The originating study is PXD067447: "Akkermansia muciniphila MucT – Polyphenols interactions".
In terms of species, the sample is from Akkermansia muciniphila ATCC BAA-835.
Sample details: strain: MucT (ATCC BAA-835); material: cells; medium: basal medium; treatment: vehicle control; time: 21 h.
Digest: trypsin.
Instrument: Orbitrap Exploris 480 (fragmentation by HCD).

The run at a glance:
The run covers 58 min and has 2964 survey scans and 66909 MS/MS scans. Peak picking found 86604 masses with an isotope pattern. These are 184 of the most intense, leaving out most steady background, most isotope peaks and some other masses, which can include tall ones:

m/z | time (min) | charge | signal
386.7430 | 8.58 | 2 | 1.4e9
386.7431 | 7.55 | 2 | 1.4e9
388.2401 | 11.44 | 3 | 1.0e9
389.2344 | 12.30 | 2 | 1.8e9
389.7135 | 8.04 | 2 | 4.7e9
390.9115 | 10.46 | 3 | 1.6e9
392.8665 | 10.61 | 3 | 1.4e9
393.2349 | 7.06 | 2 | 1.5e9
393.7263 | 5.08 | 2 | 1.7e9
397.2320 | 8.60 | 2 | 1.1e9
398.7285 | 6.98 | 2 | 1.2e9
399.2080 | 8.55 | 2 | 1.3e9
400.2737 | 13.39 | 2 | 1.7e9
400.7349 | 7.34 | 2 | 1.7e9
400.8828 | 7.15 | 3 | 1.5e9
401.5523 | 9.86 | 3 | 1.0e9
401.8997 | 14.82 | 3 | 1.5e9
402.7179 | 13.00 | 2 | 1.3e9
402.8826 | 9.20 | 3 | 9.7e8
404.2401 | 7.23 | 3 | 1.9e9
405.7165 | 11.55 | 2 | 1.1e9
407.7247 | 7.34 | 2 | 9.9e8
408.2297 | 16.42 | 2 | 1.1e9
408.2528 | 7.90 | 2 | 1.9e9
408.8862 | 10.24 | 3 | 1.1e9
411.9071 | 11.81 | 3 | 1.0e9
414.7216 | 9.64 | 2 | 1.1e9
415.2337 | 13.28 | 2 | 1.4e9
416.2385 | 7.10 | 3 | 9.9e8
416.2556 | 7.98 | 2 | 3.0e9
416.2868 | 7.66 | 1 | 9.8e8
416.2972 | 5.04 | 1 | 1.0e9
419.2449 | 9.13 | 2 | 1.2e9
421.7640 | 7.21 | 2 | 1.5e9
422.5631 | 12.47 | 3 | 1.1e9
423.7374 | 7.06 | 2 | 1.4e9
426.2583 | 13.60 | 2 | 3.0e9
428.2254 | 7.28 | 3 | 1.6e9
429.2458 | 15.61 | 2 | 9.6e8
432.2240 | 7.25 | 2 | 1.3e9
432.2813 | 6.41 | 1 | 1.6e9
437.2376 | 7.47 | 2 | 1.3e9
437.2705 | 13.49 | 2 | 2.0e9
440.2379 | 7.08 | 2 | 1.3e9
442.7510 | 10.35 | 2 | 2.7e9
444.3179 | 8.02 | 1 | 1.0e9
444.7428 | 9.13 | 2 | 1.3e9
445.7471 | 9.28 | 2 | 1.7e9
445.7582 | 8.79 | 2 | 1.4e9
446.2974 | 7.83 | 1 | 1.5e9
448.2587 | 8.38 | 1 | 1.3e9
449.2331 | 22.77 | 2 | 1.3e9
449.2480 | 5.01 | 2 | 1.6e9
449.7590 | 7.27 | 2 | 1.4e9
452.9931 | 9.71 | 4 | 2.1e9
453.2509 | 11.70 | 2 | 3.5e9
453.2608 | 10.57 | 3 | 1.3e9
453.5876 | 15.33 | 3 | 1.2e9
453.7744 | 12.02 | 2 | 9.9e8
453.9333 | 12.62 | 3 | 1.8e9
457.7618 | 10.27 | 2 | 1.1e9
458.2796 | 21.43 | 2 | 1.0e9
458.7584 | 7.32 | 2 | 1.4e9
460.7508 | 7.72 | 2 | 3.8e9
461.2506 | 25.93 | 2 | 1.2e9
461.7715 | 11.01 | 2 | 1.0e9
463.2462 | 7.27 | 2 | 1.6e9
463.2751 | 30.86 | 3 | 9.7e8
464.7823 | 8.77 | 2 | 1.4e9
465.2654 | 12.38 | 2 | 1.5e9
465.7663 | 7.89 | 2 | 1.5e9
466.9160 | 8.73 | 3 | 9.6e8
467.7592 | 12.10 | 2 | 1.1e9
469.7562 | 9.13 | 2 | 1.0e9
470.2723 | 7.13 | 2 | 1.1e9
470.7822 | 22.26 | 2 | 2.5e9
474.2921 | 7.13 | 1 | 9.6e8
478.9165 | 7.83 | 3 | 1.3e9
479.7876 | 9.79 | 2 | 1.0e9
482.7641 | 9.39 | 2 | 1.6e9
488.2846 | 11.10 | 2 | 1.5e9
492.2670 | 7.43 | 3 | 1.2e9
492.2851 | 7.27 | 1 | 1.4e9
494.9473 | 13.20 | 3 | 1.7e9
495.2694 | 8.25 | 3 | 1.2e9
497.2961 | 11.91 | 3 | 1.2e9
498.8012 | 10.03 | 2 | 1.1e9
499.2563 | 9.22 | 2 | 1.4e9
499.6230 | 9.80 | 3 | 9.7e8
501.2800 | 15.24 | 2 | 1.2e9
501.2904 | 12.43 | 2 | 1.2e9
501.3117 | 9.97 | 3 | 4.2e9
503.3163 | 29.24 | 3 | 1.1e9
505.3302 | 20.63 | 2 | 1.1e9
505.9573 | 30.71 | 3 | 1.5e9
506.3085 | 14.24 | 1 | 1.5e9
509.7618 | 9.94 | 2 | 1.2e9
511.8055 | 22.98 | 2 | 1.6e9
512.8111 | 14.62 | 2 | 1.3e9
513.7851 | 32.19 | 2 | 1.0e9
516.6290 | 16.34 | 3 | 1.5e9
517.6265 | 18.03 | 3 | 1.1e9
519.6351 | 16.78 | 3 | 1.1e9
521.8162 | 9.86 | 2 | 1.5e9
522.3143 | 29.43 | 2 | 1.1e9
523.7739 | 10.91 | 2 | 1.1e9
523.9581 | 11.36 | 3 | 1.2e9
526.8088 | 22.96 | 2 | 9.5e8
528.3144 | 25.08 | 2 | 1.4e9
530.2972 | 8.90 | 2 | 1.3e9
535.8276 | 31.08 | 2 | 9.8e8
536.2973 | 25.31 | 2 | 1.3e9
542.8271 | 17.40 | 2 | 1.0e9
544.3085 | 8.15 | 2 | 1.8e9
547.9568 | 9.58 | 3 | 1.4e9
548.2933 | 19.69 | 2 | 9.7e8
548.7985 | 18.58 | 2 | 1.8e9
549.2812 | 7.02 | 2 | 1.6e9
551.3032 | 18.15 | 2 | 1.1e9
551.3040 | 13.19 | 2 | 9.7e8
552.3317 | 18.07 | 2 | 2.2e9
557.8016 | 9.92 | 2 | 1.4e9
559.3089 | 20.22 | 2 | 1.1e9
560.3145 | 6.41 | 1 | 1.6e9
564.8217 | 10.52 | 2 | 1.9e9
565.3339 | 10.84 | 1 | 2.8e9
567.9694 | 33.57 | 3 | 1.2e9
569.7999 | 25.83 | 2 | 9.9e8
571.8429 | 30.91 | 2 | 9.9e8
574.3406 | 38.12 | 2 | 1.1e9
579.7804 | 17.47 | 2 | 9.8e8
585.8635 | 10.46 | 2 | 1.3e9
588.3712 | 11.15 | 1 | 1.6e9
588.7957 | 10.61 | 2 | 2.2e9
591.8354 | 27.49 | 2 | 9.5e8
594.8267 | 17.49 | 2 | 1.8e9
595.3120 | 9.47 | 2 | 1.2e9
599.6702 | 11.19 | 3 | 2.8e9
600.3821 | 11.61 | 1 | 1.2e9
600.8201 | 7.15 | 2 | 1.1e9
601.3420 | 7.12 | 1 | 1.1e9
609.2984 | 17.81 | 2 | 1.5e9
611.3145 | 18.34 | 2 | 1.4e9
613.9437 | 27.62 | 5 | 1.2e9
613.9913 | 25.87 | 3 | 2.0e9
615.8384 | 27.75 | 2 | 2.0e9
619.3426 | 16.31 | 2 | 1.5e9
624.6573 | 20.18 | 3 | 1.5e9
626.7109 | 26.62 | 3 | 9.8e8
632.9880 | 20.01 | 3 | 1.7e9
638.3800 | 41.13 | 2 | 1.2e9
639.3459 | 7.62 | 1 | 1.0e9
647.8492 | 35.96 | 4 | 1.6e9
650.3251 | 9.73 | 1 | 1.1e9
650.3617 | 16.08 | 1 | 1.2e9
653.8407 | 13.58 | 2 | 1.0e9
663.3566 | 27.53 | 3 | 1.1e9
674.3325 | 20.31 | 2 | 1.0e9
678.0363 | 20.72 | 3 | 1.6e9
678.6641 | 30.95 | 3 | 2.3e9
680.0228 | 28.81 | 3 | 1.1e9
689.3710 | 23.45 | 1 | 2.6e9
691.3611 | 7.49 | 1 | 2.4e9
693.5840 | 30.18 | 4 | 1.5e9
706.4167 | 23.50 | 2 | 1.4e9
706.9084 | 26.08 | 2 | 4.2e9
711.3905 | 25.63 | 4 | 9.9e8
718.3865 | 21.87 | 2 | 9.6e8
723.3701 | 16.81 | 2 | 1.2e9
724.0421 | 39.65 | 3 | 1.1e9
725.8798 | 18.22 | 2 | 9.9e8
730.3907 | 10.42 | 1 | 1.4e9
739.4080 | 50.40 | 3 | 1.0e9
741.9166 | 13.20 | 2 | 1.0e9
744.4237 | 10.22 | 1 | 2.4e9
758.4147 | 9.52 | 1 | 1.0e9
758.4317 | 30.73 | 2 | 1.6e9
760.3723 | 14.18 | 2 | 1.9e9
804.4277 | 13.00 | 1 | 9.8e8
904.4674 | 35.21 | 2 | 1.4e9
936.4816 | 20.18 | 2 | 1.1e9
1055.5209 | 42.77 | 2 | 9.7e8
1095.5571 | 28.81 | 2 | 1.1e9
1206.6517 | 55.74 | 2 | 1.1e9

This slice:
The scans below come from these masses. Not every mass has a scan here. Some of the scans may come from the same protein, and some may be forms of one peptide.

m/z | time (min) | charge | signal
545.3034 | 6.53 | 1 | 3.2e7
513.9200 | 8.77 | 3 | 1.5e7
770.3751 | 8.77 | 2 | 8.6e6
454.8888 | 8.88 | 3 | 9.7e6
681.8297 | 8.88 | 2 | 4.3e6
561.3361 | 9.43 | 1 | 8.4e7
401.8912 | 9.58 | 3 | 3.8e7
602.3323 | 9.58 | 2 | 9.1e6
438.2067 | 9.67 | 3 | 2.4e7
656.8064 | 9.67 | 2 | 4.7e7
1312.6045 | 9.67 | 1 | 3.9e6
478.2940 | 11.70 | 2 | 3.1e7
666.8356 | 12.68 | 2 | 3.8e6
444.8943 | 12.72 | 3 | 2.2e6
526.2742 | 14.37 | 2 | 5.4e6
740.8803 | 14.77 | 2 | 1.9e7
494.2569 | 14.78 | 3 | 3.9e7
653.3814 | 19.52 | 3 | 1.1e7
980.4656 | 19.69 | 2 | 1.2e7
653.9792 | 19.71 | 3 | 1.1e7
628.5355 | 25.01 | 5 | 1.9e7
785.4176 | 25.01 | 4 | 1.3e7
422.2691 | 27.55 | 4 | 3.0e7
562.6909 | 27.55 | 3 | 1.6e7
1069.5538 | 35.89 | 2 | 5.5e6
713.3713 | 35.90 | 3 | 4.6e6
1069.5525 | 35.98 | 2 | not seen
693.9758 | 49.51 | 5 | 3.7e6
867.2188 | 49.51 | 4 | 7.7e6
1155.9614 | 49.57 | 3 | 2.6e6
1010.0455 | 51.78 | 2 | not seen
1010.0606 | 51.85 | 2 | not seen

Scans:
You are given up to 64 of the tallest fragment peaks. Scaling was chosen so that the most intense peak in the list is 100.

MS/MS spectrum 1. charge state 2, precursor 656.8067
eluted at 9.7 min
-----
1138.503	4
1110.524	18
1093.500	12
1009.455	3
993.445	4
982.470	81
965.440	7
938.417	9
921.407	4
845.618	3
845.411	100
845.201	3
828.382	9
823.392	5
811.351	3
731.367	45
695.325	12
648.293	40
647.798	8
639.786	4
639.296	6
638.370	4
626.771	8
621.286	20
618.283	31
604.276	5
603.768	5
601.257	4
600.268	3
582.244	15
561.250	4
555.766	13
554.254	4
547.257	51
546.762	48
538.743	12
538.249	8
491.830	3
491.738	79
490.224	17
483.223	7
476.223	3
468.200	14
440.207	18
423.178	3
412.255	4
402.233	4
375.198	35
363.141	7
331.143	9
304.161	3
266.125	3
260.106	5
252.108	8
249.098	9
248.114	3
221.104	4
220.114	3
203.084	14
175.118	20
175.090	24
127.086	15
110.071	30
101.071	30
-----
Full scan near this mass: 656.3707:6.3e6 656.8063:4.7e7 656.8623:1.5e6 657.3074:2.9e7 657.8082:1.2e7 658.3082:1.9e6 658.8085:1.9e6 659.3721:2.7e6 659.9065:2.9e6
Fragment ions: y7 = 845.411, y8 = 982.470, y8++ = 491.738, y9-NH3++ = 547.257, y9-H2O++ = 546.762, y6 = 731.367, p-NH3++ = 648.293, y3 = 375.198, y5 = 618.283, imm. Q = 101.071, imm. H = 110.071, a2 = 175.090, y10++ = 621.286, y1 = 175.118, y9 = 1110.524, a4 = 440.207, y4 = 490.224, b5 = 582.244, b2 = 203.084, b4 = 468.200, y9++ = 555.766, b6 = 695.325, y9-NH3 = 1093.500, b8 = 938.417, b3 = 331.143, y7-NH3 = 828.382, internal HN = 252.108, p-H2O++ = 647.798, y8-NH3++ = 483.223, y8-NH3 = 965.440, internal MQ = 260.106, b7 = 823.392, y5-NH3 = 601.257, b10 = 1138.503, y2 = 304.161, internal QH = 266.125, y5-H2O = 600.268, b9 = 1009.455
Possible sequences:
#1 AMQHNLQDAER	very high, 99%

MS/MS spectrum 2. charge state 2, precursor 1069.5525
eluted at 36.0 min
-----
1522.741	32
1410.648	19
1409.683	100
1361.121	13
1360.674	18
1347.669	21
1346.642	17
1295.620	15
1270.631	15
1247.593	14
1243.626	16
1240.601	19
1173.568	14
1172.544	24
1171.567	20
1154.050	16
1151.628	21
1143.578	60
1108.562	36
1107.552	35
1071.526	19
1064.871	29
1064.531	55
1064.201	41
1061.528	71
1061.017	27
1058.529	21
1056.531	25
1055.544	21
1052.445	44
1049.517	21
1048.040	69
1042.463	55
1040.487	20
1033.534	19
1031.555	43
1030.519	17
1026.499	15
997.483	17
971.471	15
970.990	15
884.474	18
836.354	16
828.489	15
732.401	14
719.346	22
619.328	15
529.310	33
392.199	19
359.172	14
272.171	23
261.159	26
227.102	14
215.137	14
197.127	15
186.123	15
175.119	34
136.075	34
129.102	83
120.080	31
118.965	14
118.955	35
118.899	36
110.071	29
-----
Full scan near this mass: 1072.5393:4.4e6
Fragment ions: y9 = 1031.555, b9 13C = 1108.562, b9 = 1107.552, y1 = 175.119, imm. Y = 136.075, y5 = 529.310, imm. F = 120.080, p-NH3++ = 1061.017, y11 = 1243.626, b10 = 1270.631, b2-H2O = 197.127, b2 = 215.137
Possible sequences:
#1 TIFREFTPDYLPESPIGR	high, 90%

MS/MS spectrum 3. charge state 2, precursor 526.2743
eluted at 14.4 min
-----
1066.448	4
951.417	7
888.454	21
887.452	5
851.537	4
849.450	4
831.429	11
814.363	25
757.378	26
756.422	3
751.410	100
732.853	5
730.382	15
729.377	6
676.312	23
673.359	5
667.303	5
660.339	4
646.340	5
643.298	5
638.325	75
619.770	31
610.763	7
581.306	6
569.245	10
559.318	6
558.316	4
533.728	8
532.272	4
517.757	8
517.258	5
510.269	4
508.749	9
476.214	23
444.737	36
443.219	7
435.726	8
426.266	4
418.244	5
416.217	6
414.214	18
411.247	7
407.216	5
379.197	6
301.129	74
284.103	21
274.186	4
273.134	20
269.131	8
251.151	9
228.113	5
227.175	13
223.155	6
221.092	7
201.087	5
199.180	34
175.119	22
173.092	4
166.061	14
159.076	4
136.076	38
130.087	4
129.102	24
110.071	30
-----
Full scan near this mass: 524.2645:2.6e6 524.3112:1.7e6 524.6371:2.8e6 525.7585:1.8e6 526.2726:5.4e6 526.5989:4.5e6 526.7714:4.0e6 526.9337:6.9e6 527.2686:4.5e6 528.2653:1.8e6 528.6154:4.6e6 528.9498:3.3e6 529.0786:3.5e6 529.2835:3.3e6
Fragment ions: y7 = 751.410, y6 = 638.325, b2 = 301.129, imm. Y = 136.076, y8++ = 444.737, imm. H = 110.071, y1 = 175.119, a2 = 273.134, b3 = 414.214, internal HL = 251.151, y8-H2O++ = 435.726, p-NH3++ = 517.757, internal HL-CO = 223.155, y5 = 581.306, p-H2O++ = 517.258, y4 = 418.244, internal AT = 173.092
Possible sequences:
#1 YHLGYAATR	high, 90%
Probable co-eluting peptide: YGTGNFHVR (2+, m/z 525.76): b2 = 221.092, y2 = 274.186, y3 = 411.247, y4 = 558.316, y6 = 729.377, y8 = 887.452

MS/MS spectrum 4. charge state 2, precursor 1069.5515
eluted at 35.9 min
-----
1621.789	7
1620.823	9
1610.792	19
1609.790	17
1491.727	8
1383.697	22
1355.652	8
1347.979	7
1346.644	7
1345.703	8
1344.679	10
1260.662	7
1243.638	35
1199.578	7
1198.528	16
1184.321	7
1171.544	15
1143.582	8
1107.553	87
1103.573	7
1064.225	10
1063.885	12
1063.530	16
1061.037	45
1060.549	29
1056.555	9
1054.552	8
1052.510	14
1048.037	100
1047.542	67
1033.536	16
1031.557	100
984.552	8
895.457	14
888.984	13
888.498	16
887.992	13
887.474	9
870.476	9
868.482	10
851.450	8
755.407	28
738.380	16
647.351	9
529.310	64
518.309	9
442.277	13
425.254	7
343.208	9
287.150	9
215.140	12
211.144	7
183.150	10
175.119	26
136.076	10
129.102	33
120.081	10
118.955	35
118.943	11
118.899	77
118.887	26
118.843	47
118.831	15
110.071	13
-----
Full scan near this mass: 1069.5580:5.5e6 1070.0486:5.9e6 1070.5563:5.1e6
The same precursor as scan 2 and at about the same time. Recurring here: scan 2's b2, b9, y1, y5, y9 and y11.
Fragment ions: y9 = 1031.557, b9 = 1107.553, y5 = 529.310, p-NH3++ = 1061.037, y11 = 1243.638, p-H2O++ = 1060.549, y7 = 755.407, y1 = 175.119, b11 = 1383.697, b13 13C = 1610.792, b13 = 1609.790, y7-NH3 = 738.380, b7 = 895.457, y4 = 442.277, b2 = 215.140, imm. F = 120.081, imm. Y = 136.076, y8 = 868.482, y12 = 1344.679, internal LP-CO = 183.150, b4 = 518.309, b5 = 647.351, y8-NH3 = 851.450, y13 = 1491.727, y4-NH3 = 425.254, internal LP = 211.144
Possible sequences:
#1 TIFREFTPDYLPESPIGR	very high, 99%

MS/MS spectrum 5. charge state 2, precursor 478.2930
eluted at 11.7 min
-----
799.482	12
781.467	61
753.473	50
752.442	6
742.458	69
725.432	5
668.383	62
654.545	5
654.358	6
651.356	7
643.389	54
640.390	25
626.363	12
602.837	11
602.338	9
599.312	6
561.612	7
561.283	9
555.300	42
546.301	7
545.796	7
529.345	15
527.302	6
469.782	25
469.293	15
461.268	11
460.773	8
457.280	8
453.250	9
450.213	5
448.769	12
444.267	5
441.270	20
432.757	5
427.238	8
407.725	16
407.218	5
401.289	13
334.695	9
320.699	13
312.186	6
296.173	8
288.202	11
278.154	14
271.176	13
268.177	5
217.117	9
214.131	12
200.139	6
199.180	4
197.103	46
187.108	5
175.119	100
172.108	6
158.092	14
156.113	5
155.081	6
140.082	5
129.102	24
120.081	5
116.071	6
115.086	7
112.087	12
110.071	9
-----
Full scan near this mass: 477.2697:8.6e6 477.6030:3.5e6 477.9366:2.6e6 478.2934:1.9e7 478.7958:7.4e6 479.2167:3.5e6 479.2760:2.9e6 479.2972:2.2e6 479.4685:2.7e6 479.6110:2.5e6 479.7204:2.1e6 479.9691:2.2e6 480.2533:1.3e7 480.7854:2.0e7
Fragment ions: y1 = 175.119, y6 = 742.458, b6 = 668.383, b7 = 781.467, y5 = 643.389, a7 = 753.473, b2-NH3 = 197.103, b5 = 555.300, p-NH3++ = 469.782, a6 = 640.390, y7-NH3++ = 441.270, p-H2O++ = 469.293, y4 = 529.345, b5++ = 278.154, y1-NH3 = 158.092, y3 = 401.289, y2-NH3 = 271.176, b2 = 214.131, imm. R-NH3 = 112.087, y5-NH3 = 626.363, y2 = 288.202, b6++ = 334.695, b4 = 427.238, b3-NH3 = 296.173, b6-NH3 = 651.356, a5 = 527.302, y6-NH3 = 725.432
Possible sequences:
#1 GRVNQLIR	very high, 99%

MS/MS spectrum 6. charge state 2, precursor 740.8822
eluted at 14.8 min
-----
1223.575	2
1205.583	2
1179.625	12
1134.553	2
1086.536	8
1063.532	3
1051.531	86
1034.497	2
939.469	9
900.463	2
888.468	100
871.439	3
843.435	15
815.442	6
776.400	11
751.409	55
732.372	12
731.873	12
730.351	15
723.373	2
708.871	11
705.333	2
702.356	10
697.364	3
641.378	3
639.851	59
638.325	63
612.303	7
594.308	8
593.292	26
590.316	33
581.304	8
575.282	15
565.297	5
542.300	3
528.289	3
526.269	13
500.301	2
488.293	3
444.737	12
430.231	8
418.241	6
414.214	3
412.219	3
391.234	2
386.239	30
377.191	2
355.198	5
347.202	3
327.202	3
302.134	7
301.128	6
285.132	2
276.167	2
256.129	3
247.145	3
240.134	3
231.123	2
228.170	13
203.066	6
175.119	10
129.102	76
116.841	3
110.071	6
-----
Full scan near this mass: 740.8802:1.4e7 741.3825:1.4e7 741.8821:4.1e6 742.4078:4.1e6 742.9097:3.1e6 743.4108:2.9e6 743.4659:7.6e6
Against scan 3, the neutral mass is about 429.22 Da heavier. Recurring here: that scan's y1, y4, y5, y6, y7 and y8++. Moved by the same mass: scan 3's b2 to 730.351 (b6 here), b3 to 843.435 (b7 here).
Fragment ions: y8 = 888.468, y9 = 1051.531, y6 = 638.325, y11++ = 639.851, y7 = 751.409, y10++ = 590.316, b5 = 593.292, b7 = 843.435, b6 = 730.351, b5-H2O = 575.282, y9++ = 526.269, internal VK = 228.170, p-NH3++ = 732.372, p-H2O++ = 731.873, y10 = 1179.625, y8++ = 444.737, a6 = 702.356, y1 = 175.119, y5 = 581.304, b4 = 430.231, b3 = 302.134, y4 = 418.241, b2 = 203.066, a7 = 815.442, imm. H = 110.071, internal YH = 301.128, a5 = 565.297, y8-NH3 = 871.439, y12++ = 697.364, y3 = 347.202, internal YHL = 414.214, b4-H2O = 412.219, internal VKYH = 528.289, b8 = 900.463, internal VKY = 391.234, y9-NH3 = 1034.497, b11 = 1205.583, y2 = 276.167, b10 = 1134.553
Possible sequences:
#1 SDVKYHLGYAATR	very high, 99%

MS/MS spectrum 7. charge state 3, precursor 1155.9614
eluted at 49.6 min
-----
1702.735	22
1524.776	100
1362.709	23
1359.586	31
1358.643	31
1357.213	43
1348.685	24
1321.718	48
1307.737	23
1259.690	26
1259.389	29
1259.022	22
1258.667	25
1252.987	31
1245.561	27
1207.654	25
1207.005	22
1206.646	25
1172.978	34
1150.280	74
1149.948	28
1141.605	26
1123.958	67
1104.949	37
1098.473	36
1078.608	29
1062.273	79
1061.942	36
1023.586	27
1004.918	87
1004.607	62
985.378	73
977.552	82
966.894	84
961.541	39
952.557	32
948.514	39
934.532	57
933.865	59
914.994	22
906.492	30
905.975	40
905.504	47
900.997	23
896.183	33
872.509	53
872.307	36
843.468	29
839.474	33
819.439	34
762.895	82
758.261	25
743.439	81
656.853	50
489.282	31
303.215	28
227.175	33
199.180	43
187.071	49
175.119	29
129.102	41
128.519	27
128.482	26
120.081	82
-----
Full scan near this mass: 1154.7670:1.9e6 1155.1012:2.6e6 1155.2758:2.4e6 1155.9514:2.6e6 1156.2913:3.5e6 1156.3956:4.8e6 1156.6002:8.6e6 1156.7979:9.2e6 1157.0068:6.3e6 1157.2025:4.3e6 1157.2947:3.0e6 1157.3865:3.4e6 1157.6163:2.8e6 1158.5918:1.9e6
Fragment ions: y13 = 1524.776, y13++ = 762.895, imm. F = 120.081, y8 = 977.552, y6 = 743.439, p-NH3+++ = 1150.280, y11++ = 656.853, y14++ = 819.439, y8++ = 489.282, y1 = 175.119, y9 = 1078.608, y2 = 303.215, p-H2O+++ = 1149.948, y10-H2O = 1207.654, b17++ = 914.994
Possible sequences:
#1 TGISPELFQRVGSILTELPDSFTPHPTLEKR	high, 90%

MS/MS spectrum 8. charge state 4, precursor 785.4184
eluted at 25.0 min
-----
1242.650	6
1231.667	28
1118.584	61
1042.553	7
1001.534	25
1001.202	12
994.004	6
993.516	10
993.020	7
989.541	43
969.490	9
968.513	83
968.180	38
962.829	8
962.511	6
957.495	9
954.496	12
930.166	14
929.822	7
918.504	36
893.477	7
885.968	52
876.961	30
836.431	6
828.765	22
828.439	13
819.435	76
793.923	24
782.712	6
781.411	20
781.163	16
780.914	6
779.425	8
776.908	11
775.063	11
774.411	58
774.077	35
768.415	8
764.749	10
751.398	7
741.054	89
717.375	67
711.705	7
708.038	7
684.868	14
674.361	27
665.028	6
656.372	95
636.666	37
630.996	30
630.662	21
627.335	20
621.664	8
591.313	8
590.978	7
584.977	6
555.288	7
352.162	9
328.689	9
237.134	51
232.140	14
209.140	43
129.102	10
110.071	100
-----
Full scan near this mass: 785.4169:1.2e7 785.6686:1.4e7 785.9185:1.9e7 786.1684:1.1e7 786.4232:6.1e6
Fragment ions: imm. H = 110.071, y6 = 656.372, b20+++ = 741.054, y26+++ 13C = 968.513, y7 = 819.435, b19+++ = 717.375, y10 = 1118.584, b21+++ 13C = 774.411, b16++ = 885.968, b2 = 237.134, a2 = 209.140, y9 = 989.541, y26+++ = 968.180, b17+++ = 636.666, y8 = 918.504, b21+++ = 774.077, b16-H2O++ = 876.961, y11 = 1231.667, b18+++ = 674.361, y27+++ 13C = 1001.534, b14++ = 793.923, p-NH3++++ 13C = 781.411, p-NH3++++ = 781.163, y12++ = 684.868, y2 = 232.140, b22+++ = 828.439, b17++ = 954.496, y27+++ = 1001.202, y14++ = 776.908, y6++ = 328.689, b3 = 352.162, b16+++ 13C = 591.313, b16+++ = 590.978, p-H2O++++ = 780.914
Possible sequences:
#1 HVDGKELHIRLSSNPSHLEAVYPVVEGR	high, 90%

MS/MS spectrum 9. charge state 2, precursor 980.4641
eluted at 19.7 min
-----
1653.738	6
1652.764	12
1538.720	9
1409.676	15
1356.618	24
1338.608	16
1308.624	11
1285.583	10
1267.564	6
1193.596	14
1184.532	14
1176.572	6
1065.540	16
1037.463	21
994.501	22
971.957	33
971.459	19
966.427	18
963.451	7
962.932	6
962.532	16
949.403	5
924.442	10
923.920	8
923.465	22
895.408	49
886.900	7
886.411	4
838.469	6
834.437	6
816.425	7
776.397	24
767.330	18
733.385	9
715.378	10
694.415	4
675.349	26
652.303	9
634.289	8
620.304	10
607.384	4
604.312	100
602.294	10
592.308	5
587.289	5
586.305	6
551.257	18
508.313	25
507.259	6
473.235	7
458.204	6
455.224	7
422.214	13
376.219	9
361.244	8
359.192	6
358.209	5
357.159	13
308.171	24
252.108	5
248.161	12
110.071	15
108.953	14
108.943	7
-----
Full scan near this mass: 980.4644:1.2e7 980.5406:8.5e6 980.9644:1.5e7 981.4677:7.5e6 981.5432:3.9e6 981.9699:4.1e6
Fragment ions: y5 = 604.312, p-NH3++ = 971.957, y6 = 675.349, b3 = 308.171, b13 = 1356.618, y7 = 776.397, y9 = 994.501, y8 = 923.465, b10 = 1037.463, p-H2O++ = 971.459, b5 = 551.257, b9 = 966.427, b7 = 767.330, y10 = 1065.540, b13-H2O = 1338.608, y13 = 1409.676, imm. H = 110.071, y11 = 1193.596, b11 = 1184.532, internal PMQ = 357.159, b4 = 422.214, y2 = 248.161, y15 = 1652.764, y12 = 1308.624, b12 = 1285.583, y14 = 1538.720, b6 = 652.303, y3 = 376.219, y17++ = 923.920, b6-H2O = 634.289, y16-NH3++ = 886.900, internal PMQT = 458.204, b12-H2O = 1267.564, y5-H2O = 586.305, y3-NH3 = 359.192, y4 = 507.259, y11-NH3 = 1176.572, internal HN = 252.108, b9-NH3 = 949.403, y5-NH3 = 587.289, y3-H2O = 358.209, y16-H2O++ = 886.411
Possible sequences:
#1 LGHNETDQAAFTAPMQTK	very high, 99%

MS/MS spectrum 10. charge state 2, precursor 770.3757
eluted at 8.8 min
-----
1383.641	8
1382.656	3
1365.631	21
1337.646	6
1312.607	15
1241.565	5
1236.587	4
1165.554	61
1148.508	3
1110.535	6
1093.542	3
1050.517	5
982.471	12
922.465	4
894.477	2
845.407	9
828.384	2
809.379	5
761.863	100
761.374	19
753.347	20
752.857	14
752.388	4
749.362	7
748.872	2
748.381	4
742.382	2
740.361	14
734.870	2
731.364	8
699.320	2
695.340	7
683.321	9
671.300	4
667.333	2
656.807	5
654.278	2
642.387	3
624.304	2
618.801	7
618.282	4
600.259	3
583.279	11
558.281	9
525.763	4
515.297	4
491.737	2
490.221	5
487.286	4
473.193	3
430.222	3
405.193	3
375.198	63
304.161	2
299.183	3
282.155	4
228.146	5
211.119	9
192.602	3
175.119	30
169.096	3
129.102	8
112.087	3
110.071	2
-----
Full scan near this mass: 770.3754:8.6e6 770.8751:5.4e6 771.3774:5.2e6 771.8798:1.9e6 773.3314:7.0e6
Against scan 1, the neutral mass is about 227.14 Da heavier. Shared peaks include scan 1's y3, y4, y5, y6, y7, y8, y8++ and y9. Moved by the same mass: that scan's b2 to 430.222 (b4 here), b3 to 558.281 (b5 here), b4 to 695.340 (b6 here), b5 to 809.379 (b7 here), b6 to 922.465 (b8 here).
Fragment ions: p-NH3++ = 761.863, y3 = 375.198, b10 = 1165.554, y1 = 175.119, b12 = 1365.631, p-H2O++ = 761.374, y11 = 1312.607, y8 = 982.471, b10++ = 583.279, b5 = 558.281, b2-NH3 = 211.119, b12++ = 683.321, y7 = 845.407, y6 = 731.364, b11++ = 618.801, b6 = 695.340, y9 = 1110.535, b7 = 809.379, y11++ = 656.807, b2 = 228.146, b9 = 1050.517, y10 = 1241.565, y4 = 490.221, b8 = 922.465, b3-NH3 = 282.155, y5 = 618.282, b9++ = 525.763, b11 = 1236.587, b7++ = 405.193, b10-NH3 = 1148.508, y4-NH3 = 473.193, imm. R-NH3 = 112.087, b3 = 299.183, b4 = 430.222, y8++ = 491.737, y7-NH3 = 828.384, a8 = 894.477, imm. H = 110.071, y2 = 304.161
Possible sequences:
#1 ARAMQHNLQDAER	very high, 99%

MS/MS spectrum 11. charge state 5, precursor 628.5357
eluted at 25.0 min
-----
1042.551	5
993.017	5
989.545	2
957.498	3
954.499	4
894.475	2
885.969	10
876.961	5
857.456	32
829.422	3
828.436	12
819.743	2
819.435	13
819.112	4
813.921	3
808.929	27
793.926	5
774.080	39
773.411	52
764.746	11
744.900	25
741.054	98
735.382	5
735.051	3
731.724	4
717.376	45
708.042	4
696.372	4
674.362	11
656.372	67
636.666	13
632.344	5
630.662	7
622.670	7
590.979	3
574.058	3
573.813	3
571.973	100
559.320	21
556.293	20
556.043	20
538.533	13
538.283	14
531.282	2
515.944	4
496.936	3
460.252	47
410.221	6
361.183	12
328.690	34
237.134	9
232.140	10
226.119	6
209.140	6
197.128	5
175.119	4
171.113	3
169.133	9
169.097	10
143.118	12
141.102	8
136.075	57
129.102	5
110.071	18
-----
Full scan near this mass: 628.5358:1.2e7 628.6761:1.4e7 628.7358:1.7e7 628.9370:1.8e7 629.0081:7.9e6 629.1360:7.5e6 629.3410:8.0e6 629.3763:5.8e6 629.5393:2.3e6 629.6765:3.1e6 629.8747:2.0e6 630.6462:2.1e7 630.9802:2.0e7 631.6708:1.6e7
The same neutral mass as scan 8, in a different charge state and at about the same time. The peaks in common include that scan's b20+++, b21+++, b22+++, y2, y6, y6++, y7 and y9.
Fragment ions: b20+++ = 741.054, y6 = 656.372, imm. Y = 136.075, y4 = 460.252, b19+++ = 717.376, b21+++ = 774.080, y6++ = 328.690, y5 = 559.320, y15+++ = 556.293, imm. H = 110.071, y7 = 819.435, b17+++ = 636.666, b22+++ = 828.436, y3 = 361.183, internal AV-CO = 143.118, b18+++ = 674.362, b16++ = 885.969, y2 = 232.140, b2 = 237.134, internal PV-CO = 169.133, a2 = 209.140, y7++ = 410.221, b16-H2O++ = 876.961, b14++ = 793.926, internal PV = 197.128, y1 = 175.119, b17++ = 954.499, b16+++ = 590.979, internal AV = 171.113, y9 = 989.545
Possible sequences:
#1 HVDGKELHIRLSSNPSHLEAVYPVVEGR	very high, 99%

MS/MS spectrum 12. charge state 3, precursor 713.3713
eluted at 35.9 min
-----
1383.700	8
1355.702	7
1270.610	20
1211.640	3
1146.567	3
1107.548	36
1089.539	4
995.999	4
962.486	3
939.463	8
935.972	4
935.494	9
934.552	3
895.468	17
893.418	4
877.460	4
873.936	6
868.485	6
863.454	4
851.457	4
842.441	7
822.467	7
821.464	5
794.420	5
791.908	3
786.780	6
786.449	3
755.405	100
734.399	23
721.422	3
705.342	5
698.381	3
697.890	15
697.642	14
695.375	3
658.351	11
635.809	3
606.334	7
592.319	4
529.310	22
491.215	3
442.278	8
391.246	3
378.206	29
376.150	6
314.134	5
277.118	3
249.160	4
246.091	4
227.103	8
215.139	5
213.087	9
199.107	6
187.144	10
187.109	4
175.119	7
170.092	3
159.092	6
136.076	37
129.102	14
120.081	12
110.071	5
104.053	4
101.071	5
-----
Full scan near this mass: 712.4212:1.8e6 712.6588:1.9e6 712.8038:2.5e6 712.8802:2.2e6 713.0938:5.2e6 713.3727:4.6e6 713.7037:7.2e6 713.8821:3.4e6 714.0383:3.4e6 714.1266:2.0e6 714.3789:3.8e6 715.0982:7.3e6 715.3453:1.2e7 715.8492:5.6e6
Same neutral mass as scan 2, in a different charge state and at about the same time. Recurring here: scan 2's b2, b9, b10, y1 and y5.
Fragment ions: y7 = 755.405, imm. Y = 136.076, b9 = 1107.548, y7++ = 378.206, y5 = 529.310, b10 = 1270.610, b7 = 895.468, imm. F = 120.081, y6 = 658.351, a2 = 187.144, internal PD = 213.087, b11 = 1383.700, y4 = 442.278, internal PE = 227.103, y1 = 175.119, a11 = 1355.702, internal TP = 199.107, internal PDY = 376.150, y8 = 868.485, b2 = 215.139, internal TPD = 314.134, b6 = 794.420, b7-H2O = 877.460, y8-NH3 = 851.457, b9-H2O = 1089.539, b10++ = 635.809, internal EF = 277.118, y16++ = 962.486
Possible sequences:
#1 TIFREFTPDYLPESPIGR	very high, 99%
Probable co-eluting peptide: DVFELTKAFAQR (2+, m/z 712.88): b4 = 491.215, y5 = 592.319, b6 = 705.342, y7 = 821.464, y8 = 934.552

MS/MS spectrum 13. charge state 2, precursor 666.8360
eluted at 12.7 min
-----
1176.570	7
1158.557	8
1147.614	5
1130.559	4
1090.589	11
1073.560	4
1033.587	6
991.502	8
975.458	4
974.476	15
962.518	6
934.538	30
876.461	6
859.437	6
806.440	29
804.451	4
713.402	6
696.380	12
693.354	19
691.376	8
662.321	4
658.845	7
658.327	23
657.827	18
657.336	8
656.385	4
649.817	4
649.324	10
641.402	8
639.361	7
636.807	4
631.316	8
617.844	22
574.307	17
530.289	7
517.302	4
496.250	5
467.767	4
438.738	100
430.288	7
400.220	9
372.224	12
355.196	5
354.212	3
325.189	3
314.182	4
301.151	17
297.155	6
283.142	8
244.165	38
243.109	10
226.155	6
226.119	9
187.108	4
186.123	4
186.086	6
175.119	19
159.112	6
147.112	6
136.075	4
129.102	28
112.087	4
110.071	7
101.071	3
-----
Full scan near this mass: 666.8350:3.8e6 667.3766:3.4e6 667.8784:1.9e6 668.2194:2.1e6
Fragment ions: y7++ = 438.738, p-NH3++ = 658.327, y1 = 175.119, p-H2O++ = 657.827, y8-NH3 = 974.476, y6-NH3 = 696.380, b3 = 243.109, y8 = 991.502, b11 = 1158.557, y11++ = 631.316, y3 = 430.288, y5-NH3 = 639.361, y7-NH3 = 859.437, y7 = 876.461, b2 = 186.086, y6 = 713.402, y8++ = 496.250, imm. R-NH3 = 112.087, y10-NH3 = 1130.559, y5 = 656.385, imm. Y = 136.075
Possible sequences:
#1 ANGVDYGPEVRR	very high, 99%
Probable co-eluting peptide: VSNVKLYSAQPK (2+, m/z 667.38): y1 = 147.112, b2 = 187.108, y2 = 244.165, b3 = 301.151, y3 = 372.224, b4 = 400.220, y5 = 530.289, b6 = 641.402, y6 = 693.354, y7 = 806.440, y8 = 934.538, b10 = 1090.589

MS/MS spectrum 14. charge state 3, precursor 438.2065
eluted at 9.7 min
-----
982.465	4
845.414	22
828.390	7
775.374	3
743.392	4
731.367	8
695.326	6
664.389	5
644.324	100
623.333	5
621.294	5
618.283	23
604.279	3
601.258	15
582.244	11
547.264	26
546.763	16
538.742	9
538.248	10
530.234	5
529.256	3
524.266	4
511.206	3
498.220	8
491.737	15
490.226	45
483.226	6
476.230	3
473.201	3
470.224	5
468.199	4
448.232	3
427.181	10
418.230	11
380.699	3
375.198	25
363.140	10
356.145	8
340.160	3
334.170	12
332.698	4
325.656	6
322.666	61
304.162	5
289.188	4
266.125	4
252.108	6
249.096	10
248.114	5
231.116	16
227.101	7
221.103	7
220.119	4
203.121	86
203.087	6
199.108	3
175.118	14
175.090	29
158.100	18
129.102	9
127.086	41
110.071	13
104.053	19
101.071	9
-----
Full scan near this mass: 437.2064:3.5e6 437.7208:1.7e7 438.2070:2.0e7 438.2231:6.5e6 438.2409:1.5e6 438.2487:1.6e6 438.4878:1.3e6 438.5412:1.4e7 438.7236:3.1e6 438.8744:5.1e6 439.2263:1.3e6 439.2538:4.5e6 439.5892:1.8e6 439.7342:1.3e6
The same neutral mass as scan 1, in a different charge state and at about the same time. Shared peaks include that scan's y3, y4, y5, y6, y7, y8, y8++ and y10++.
Fragment ions: y4 = 490.226, a2 = 175.090, y3 = 375.198, y5 = 618.283, y7 = 845.414, imm. M = 104.053, y9-H2O++ = 546.763, y5-NH3 = 601.258, y8++ = 491.737, y1 = 175.118, imm. H = 110.071, b5 = 582.244, imm. Q = 101.071, y6 = 731.367, y7-NH3 = 828.390, b2 = 203.087, y8-NH3++ = 483.226, b6 = 695.326, y2 = 304.162, y10++ = 621.294, y8 = 982.465, b4 = 468.199, y4-NH3 = 473.201, internal MQHN = 511.206
Possible sequences:
#1 AMQHNLQDAER	very high, 99%
Probable co-eluting peptide: MVPEEAAK (2+, m/z 437.72): b2 = 231.116, y3 = 289.188, y4 = 418.230, y6 = 644.324, y7 = 743.392

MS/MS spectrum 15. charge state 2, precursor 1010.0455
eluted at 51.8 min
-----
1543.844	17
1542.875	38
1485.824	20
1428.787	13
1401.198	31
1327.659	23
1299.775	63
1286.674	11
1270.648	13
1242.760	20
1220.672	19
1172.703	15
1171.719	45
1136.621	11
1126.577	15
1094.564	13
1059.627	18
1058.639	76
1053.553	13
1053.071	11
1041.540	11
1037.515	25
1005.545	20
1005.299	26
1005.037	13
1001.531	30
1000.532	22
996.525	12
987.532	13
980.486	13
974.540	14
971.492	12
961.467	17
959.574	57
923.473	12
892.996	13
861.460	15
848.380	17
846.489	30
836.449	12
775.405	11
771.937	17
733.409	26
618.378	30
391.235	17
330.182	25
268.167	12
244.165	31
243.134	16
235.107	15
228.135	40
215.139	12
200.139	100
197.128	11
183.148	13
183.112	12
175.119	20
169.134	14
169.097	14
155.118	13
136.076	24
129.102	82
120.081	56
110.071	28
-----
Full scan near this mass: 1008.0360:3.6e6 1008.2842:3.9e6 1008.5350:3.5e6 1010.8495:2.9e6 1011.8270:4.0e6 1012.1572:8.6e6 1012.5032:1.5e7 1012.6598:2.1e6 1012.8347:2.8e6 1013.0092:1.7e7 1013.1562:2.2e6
Fragment ions: y9 = 1058.639, y12 = 1299.775, y8 = 959.574, imm. F = 120.081, y10 = 1171.719, y15 = 1542.875, p-NH3++ = 1001.531, y5 = 618.378, y7 = 846.489, y6 = 733.409, b3-H2O = 330.182, y11 = 1242.760, y1 = 175.119, y14 = 1485.824, b9 = 848.380, y15++ = 771.937, b10 = 961.467, internal LE = 243.134, b2 = 235.107, y17++ = 892.996, y16++ = 836.449, internal LE-CO = 215.139, b13 = 1286.674
Possible sequences:
#1 FSLEGGEGAIVLLDAMIKR	high, 90%

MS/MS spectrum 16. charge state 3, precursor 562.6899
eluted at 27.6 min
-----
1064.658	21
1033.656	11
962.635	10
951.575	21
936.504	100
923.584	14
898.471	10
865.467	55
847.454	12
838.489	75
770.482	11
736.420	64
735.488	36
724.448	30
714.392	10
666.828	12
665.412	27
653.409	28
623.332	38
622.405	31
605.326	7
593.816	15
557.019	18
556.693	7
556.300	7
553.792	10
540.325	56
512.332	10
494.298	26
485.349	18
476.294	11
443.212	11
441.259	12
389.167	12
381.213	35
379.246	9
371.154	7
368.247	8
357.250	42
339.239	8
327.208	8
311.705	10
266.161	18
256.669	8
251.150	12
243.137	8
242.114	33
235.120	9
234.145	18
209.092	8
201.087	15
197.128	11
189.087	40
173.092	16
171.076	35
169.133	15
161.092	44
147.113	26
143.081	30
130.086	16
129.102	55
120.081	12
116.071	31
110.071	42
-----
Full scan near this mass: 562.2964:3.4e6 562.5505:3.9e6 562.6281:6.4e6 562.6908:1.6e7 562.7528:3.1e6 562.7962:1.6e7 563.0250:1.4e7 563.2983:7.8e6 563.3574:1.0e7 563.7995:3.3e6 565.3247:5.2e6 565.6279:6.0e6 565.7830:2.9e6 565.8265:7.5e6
Fragment ions: b8 = 838.489, b5 = 540.325, y1-H2O = 129.102, y3 = 357.250, imm. H = 110.071, y6 = 735.488, y5 = 622.405, b7 = 724.448, b6 = 653.409, b12++ = 665.412, y1 = 147.113, b10 = 1064.658, b9 = 951.575, y4 = 485.349, p-NH3+++ = 557.019, y1-NH3 = 130.086, a9 = 923.584, b4 = 441.259, b9++ = 476.294, b14++ = 770.482, y9 = 1033.656, a5 = 512.332, y5++ = 311.705, internal LHK = 379.246, y3-H2O = 339.239, y6++ = 368.247
Possible sequences:
#1 GRLNVLANILHKPLK	very high, 99%
Probable co-eluting peptide: STAEIEIFSK (2+, m/z 562.80): b2 = 189.087, y2 = 234.145, y3 = 381.213, b4 = 389.167, y4 = 494.298, y6 = 736.420, y7 = 865.467, y8 = 936.504

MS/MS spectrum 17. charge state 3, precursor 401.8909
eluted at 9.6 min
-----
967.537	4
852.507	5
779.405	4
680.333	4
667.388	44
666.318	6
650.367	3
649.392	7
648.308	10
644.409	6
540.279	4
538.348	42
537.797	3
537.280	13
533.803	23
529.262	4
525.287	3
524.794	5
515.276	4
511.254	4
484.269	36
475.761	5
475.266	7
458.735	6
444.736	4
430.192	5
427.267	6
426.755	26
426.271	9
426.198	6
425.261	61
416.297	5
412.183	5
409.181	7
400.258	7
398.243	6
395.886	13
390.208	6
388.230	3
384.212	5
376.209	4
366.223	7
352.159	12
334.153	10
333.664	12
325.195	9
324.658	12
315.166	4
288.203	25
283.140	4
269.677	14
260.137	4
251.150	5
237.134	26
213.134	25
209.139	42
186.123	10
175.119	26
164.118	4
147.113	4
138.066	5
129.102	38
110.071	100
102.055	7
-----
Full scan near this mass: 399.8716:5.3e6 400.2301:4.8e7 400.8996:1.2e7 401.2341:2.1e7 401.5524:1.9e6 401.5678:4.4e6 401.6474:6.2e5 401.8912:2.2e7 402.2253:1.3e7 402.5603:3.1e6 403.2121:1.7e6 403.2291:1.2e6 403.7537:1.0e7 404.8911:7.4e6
Fragment ions: imm. H = 110.071, y3 = 425.261, y5 = 667.388, a2 = 209.139, y4 = 538.348, y8++ = 484.269, y1 = 175.119, b2 = 237.134, y7++ = 426.755, y3++ = 213.134, y2 = 288.203, y9++ = 533.803, y4++ = 269.677, p-H2O+++ = 395.886, b5 = 537.280, b6-H2O++ = 324.658, b3 = 352.159, b6++ = 333.664, b6-H2O = 648.308, internal GK = 186.123, b3-H2O = 334.153, y5-H2O++ = 325.195, imm. E = 102.055, y8-H2O++ = 475.266, b4 = 409.181, b7++ = 390.208, y6++ = 398.243, b6 = 666.318, b8++ = 458.735, y7 = 852.507, y8-NH3++ = 475.761, internal DGKE = 430.192, y9-H2O++ = 524.794, internal LH = 251.150, internal GKE = 315.166, b5-H2O++ = 260.137, y8 = 967.537, b9++ = 515.276, b7 = 779.405, y9-NH3++ = 525.287, y5-NH3 = 650.367
Possible sequences:
#1 HVDGKELHIR	very high, 99%

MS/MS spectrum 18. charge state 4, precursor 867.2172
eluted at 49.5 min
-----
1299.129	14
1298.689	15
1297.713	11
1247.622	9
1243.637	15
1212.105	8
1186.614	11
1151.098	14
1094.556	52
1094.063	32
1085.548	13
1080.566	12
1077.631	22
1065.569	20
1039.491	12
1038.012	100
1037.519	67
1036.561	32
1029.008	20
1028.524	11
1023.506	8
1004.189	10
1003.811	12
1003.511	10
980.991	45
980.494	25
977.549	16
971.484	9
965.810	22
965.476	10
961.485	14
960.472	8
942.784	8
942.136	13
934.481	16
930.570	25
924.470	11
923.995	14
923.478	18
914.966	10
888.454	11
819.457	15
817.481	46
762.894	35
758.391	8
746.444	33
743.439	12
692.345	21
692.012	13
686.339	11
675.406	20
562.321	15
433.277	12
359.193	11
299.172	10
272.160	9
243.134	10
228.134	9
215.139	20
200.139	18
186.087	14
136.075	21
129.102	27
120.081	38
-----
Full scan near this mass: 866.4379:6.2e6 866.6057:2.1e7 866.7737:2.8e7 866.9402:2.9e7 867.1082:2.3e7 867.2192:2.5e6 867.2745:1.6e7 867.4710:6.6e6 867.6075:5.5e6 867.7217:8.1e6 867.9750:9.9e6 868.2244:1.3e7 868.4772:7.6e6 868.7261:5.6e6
Same neutral mass as scan 7, in a different charge state and at about the same time. Shared peaks include scan 7's y6, y8 and y13++.
Fragment ions: imm. F = 120.081, y13++ = 762.894, y27+++ = 1036.561, y28+++ = 1065.569, y24+++ = 923.478, y16++ = 934.481, y8 = 977.549, y6 = 743.439, b4 = 359.193, y26+++ = 1004.189, b3 = 272.160
Possible sequences:
#1 TGISPELFQRVGSILTELPDSFTPHPTLEKR	high, 90%

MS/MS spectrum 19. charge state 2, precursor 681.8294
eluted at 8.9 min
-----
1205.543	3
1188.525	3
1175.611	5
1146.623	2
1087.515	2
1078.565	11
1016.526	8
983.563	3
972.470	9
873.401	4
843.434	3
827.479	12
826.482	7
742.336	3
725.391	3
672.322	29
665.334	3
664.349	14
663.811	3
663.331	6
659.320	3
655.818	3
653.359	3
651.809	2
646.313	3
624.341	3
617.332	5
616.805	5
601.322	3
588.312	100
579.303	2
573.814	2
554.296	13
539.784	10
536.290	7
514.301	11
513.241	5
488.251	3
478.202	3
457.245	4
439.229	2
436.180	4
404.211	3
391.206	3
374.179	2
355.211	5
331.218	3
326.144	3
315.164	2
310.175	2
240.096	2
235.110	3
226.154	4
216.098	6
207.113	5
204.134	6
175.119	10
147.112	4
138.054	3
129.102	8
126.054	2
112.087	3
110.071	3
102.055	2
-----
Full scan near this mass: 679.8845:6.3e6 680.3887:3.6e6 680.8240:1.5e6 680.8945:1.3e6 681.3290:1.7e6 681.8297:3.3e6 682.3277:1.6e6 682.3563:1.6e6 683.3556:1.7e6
Fragment ions: y1 = 175.119, a2 = 207.113, y6 = 742.336, imm. H = 110.071, b10 = 1188.525, y10++ = 646.313, b2 = 235.110, imm. R-NH3 = 112.087, b3 = 391.206, b3-NH3 = 374.179
Possible sequences:
#1 AYRVMGHQC[+71.0371]AR	very low, 35%

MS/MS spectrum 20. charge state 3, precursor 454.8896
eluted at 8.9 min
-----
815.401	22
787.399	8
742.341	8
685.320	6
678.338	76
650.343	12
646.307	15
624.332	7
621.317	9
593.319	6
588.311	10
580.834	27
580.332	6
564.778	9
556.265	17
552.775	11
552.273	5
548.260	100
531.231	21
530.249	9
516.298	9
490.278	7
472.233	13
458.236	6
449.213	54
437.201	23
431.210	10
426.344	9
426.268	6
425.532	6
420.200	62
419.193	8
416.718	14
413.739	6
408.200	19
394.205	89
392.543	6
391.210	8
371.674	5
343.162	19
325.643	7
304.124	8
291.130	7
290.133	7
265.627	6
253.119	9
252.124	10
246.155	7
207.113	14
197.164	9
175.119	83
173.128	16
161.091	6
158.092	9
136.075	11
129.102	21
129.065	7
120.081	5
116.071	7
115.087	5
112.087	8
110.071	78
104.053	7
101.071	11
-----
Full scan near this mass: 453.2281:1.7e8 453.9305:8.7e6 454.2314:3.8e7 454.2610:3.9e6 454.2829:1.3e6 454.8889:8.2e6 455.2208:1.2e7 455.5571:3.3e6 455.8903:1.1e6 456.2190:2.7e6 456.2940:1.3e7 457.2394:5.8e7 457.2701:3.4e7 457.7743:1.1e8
Fragment ions: y4 = 548.260, y1 = 175.119, imm. H = 110.071, b6 = 678.338, y3 = 420.200, p-NH3+++ = 449.213, y7++ = 437.201, b7 = 815.401, y4-NH3 = 531.231, y5++ = 343.162, b7++ = 408.200, y9-NH3++ = 556.265, y10++ = 646.307, a2 = 207.113, b8++ = 472.233, a6 = 650.343, imm. Q = 101.071, imm. Y = 136.075, y10+++ = 431.210, b5 = 621.317, y1-NH3 = 158.092, y9++ = 564.778, y4-H2O = 530.249, b3 = 391.210, y6 = 742.341, a7 = 787.399, imm. R-NH3 = 112.087, b4 = 490.278, y2 = 246.155, imm. M = 104.053, y5 = 685.320, a5 = 593.319, y6++ = 371.674
Possible sequences:
#1 AYRVMGHQC[+71.0371]AR	high, 90%

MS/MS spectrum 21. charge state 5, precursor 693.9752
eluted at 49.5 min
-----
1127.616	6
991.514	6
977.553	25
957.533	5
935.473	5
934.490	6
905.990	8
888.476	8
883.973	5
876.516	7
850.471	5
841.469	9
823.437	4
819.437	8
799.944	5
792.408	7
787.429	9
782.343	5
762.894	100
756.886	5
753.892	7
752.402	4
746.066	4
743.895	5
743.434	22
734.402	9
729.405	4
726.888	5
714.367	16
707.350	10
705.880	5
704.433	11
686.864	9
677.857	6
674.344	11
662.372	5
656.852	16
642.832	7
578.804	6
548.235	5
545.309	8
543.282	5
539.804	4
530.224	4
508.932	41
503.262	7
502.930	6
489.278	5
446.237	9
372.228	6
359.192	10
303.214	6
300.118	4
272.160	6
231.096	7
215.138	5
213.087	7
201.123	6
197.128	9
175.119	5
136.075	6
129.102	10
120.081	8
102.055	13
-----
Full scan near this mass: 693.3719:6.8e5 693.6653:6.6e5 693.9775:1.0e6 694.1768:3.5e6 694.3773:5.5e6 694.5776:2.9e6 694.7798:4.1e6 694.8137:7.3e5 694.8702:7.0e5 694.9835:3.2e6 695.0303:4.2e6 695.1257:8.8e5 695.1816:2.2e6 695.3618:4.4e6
The same neutral mass as scan 18, in a different charge state and at about the same time. The peaks in common include that scan's b3, b4, y6, y8, y13++ and y16++.
Fragment ions: y13++ = 762.894, y13+++ = 508.932, y8 = 977.553, y6 = 743.434, y11++ = 656.852, y12++ = 714.367, imm. E = 102.055, b4 = 359.192, b16-H2O++ = 841.469, b13++ = 686.864, internal LT-H2O = 197.128, b14-H2O++ = 734.402, b17-H2O++ = 905.990, imm. F = 120.081, y14++ = 819.437, y13-H2O++ = 753.892, internal PD = 213.087, internal TE = 231.096, b13-H2O++ = 677.857, y2 = 303.214, b3 = 272.160, y16++ = 934.490, y6++ = 372.228, internal IS = 201.123, y1 = 175.119, b16++ = 850.471, y8++ = 489.278, b15++ = 799.944, internal PDSFT = 548.235, internal LT = 215.138, y9++ = 539.804, internal PDS = 300.118
Possible sequences:
#1 TGISPELFQRVGSILTELPDSFTPHPTLEKR	high, 90%
Probable co-eluting peptide: AKREAEELSAAQEVAAKISGLTVDLTLEVGQGGK (5+, m/z 694.58): y5 = 446.237, y7 = 674.344, y8 = 787.429, y9 = 888.476

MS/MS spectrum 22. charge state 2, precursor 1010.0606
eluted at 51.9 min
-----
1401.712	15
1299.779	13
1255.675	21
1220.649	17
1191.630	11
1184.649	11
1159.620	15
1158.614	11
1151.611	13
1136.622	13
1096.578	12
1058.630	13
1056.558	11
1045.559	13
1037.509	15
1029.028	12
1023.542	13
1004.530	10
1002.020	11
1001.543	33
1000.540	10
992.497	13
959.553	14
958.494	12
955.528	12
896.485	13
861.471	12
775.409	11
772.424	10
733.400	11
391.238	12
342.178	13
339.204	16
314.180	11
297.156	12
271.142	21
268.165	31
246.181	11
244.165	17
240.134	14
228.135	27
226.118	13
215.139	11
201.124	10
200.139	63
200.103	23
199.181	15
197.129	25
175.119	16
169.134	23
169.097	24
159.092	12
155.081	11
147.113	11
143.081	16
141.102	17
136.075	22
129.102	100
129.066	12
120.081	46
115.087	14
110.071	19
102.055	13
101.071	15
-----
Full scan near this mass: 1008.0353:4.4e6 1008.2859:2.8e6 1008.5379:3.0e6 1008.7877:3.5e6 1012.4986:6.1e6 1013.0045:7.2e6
The same precursor as scan 15 and at about the same time. Recurring here: scan 15's y1, y6, y8, y9 and y12.
Fragment ions: imm. F = 120.081, p-NH3++ = 1001.543, y1 = 175.119, b14 = 1401.712, y8 = 959.553, y9 = 1058.630, y12 = 1299.779, imm. E = 102.055, y6 = 733.400
Possible sequences:
#1 FSLEGGEGAIVLLDAMIKR	high, 90%

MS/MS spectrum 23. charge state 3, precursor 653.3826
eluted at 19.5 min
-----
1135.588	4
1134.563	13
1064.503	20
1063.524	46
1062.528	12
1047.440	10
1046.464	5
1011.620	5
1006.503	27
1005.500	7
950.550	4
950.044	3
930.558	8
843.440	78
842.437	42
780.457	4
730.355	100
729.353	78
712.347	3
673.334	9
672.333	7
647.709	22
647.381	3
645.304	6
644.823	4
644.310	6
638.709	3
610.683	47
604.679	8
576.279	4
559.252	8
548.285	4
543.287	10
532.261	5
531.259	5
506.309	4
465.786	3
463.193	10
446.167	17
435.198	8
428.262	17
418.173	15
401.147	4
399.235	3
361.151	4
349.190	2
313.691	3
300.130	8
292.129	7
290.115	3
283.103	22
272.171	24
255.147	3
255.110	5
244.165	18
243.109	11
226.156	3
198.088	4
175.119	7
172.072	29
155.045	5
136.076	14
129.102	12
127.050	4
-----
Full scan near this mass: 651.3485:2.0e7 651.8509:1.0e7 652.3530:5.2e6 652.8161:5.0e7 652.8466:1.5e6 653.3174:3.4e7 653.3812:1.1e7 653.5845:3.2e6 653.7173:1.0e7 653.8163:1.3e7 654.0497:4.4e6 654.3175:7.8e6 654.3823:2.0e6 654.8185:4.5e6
Fragment ions: p-NH3+++ = 647.709, imm. Y = 136.076, y1-H2O = 129.102, y15++ = 780.457, p-H2O+++ = 647.381, b5++ = 313.691, b3 = 399.235
Possible sequences:
#1 RIEARPTAAALYGTALRK	low, 60%
Probable co-eluting peptide: GNAGYIGEDGVPR (2+, m/z 652.82): b2 = 172.072, y1 = 175.119, b3 = 243.109, y2 = 272.171, b4 = 300.130, y4 = 428.262, b5 = 463.193, y5 = 543.287, b6 = 576.279, y6 = 672.333, y7 = 729.353, y8 = 842.437, y9 = 1005.500, y10 = 1062.528

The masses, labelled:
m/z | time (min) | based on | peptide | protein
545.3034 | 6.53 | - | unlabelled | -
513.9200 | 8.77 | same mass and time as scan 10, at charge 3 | ARAMQHNLQDAER | oxoglutarate dehydrogenase (succinyl-transferring) (B2UM67)
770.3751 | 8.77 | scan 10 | ARAMQHNLQDAER | oxoglutarate dehydrogenase (succinyl-transferring) (B2UM67)
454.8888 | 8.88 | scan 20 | AYRVMGHQC[+71.0371]AR | oxoglutarate dehydrogenase (succinyl-transferring) (B2UM67)
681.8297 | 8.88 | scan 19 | AYRVMGHQC[+71.0371]AR (only a guess) | oxoglutarate dehydrogenase (succinyl-transferring) (B2UM67), if the peptide is right
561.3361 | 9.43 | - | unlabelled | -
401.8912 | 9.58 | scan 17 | HVDGKELHIR | oxoglutarate dehydrogenase (succinyl-transferring) (B2UM67)
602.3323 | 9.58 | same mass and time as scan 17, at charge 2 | HVDGKELHIR | oxoglutarate dehydrogenase (succinyl-transferring) (B2UM67)
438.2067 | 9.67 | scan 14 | AMQHNLQDAER | oxoglutarate dehydrogenase (succinyl-transferring) (B2UM67)
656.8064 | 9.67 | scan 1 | AMQHNLQDAER | oxoglutarate dehydrogenase (succinyl-transferring) (B2UM67)
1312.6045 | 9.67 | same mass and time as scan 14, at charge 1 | AMQHNLQDAER | oxoglutarate dehydrogenase (succinyl-transferring) (B2UM67)
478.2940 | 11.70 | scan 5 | GRVNQLIR | oxoglutarate dehydrogenase (succinyl-transferring) (B2UM67)
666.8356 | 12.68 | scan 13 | ANGVDYGPEVRR | oxoglutarate dehydrogenase (succinyl-transferring) (B2UM67)
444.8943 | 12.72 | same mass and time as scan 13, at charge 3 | ANGVDYGPEVRR | oxoglutarate dehydrogenase (succinyl-transferring) (B2UM67)
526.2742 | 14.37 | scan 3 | YHLGYAATR | oxoglutarate dehydrogenase (succinyl-transferring) (B2UM67)
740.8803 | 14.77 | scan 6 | SDVKYHLGYAATR | oxoglutarate dehydrogenase (succinyl-transferring) (B2UM67)
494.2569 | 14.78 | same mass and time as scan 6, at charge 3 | SDVKYHLGYAATR | oxoglutarate dehydrogenase (succinyl-transferring) (B2UM67)
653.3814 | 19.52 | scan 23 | RIEARPTAAALYGTALRK (uncertain) | oxoglutarate dehydrogenase (succinyl-transferring) (B2UM67), if the peptide is right
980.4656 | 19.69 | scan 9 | LGHNETDQAAFTAPMQTK | oxoglutarate dehydrogenase (succinyl-transferring) (B2UM67)
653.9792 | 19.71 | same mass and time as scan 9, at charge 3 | LGHNETDQAAFTAPMQTK | oxoglutarate dehydrogenase (succinyl-transferring) (B2UM67)
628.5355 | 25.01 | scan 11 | HVDGKELHIRLSSNPSHLEAVYPVVEGR | oxoglutarate dehydrogenase (succinyl-transferring) (B2UM67)
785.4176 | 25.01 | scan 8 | HVDGKELHIRLSSNPSHLEAVYPVVEGR | oxoglutarate dehydrogenase (succinyl-transferring) (B2UM67)
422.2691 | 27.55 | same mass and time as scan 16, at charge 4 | GRLNVLANILHKPLK | oxoglutarate dehydrogenase (succinyl-transferring) (B2UM67)
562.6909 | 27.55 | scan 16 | GRLNVLANILHKPLK | oxoglutarate dehydrogenase (succinyl-transferring) (B2UM67)
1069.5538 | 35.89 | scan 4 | TIFREFTPDYLPESPIGR | oxoglutarate dehydrogenase (succinyl-transferring) (B2UM67)
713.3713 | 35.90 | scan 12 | TIFREFTPDYLPESPIGR | oxoglutarate dehydrogenase (succinyl-transferring) (B2UM67)
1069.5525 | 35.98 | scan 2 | TIFREFTPDYLPESPIGR | oxoglutarate dehydrogenase (succinyl-transferring) (B2UM67)
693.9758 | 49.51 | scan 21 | TGISPELFQRVGSILTELPDSFTPHPTLEKR | oxoglutarate dehydrogenase (succinyl-transferring) (B2UM67)
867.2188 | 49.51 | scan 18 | TGISPELFQRVGSILTELPDSFTPHPTLEKR | oxoglutarate dehydrogenase (succinyl-transferring) (B2UM67)
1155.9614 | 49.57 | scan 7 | TGISPELFQRVGSILTELPDSFTPHPTLEKR | oxoglutarate dehydrogenase (succinyl-transferring) (B2UM67)
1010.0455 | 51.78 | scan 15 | FSLEGGEGAIVLLDAMIKR | oxoglutarate dehydrogenase (succinyl-transferring) (B2UM67)
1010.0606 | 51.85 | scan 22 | FSLEGGEGAIVLLDAMIKR | oxoglutarate dehydrogenase (succinyl-transferring) (B2UM67)

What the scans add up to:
- Scans 1, 2, 3, 4, 5, 6, 7, 8, 9, 10, 11, 12, 13, 14, 15, 16, 17, 18, 20, 21 and 22: 14 peptides of oxoglutarate dehydrogenase (succinyl-transferring) (Amuc_1693, B2UM67). These scans cover residues 73-91, 173-184, 210-228, 245-331, 442-459 and 532-562 of its 921 residues. Scans 19 and 23 may belong here too.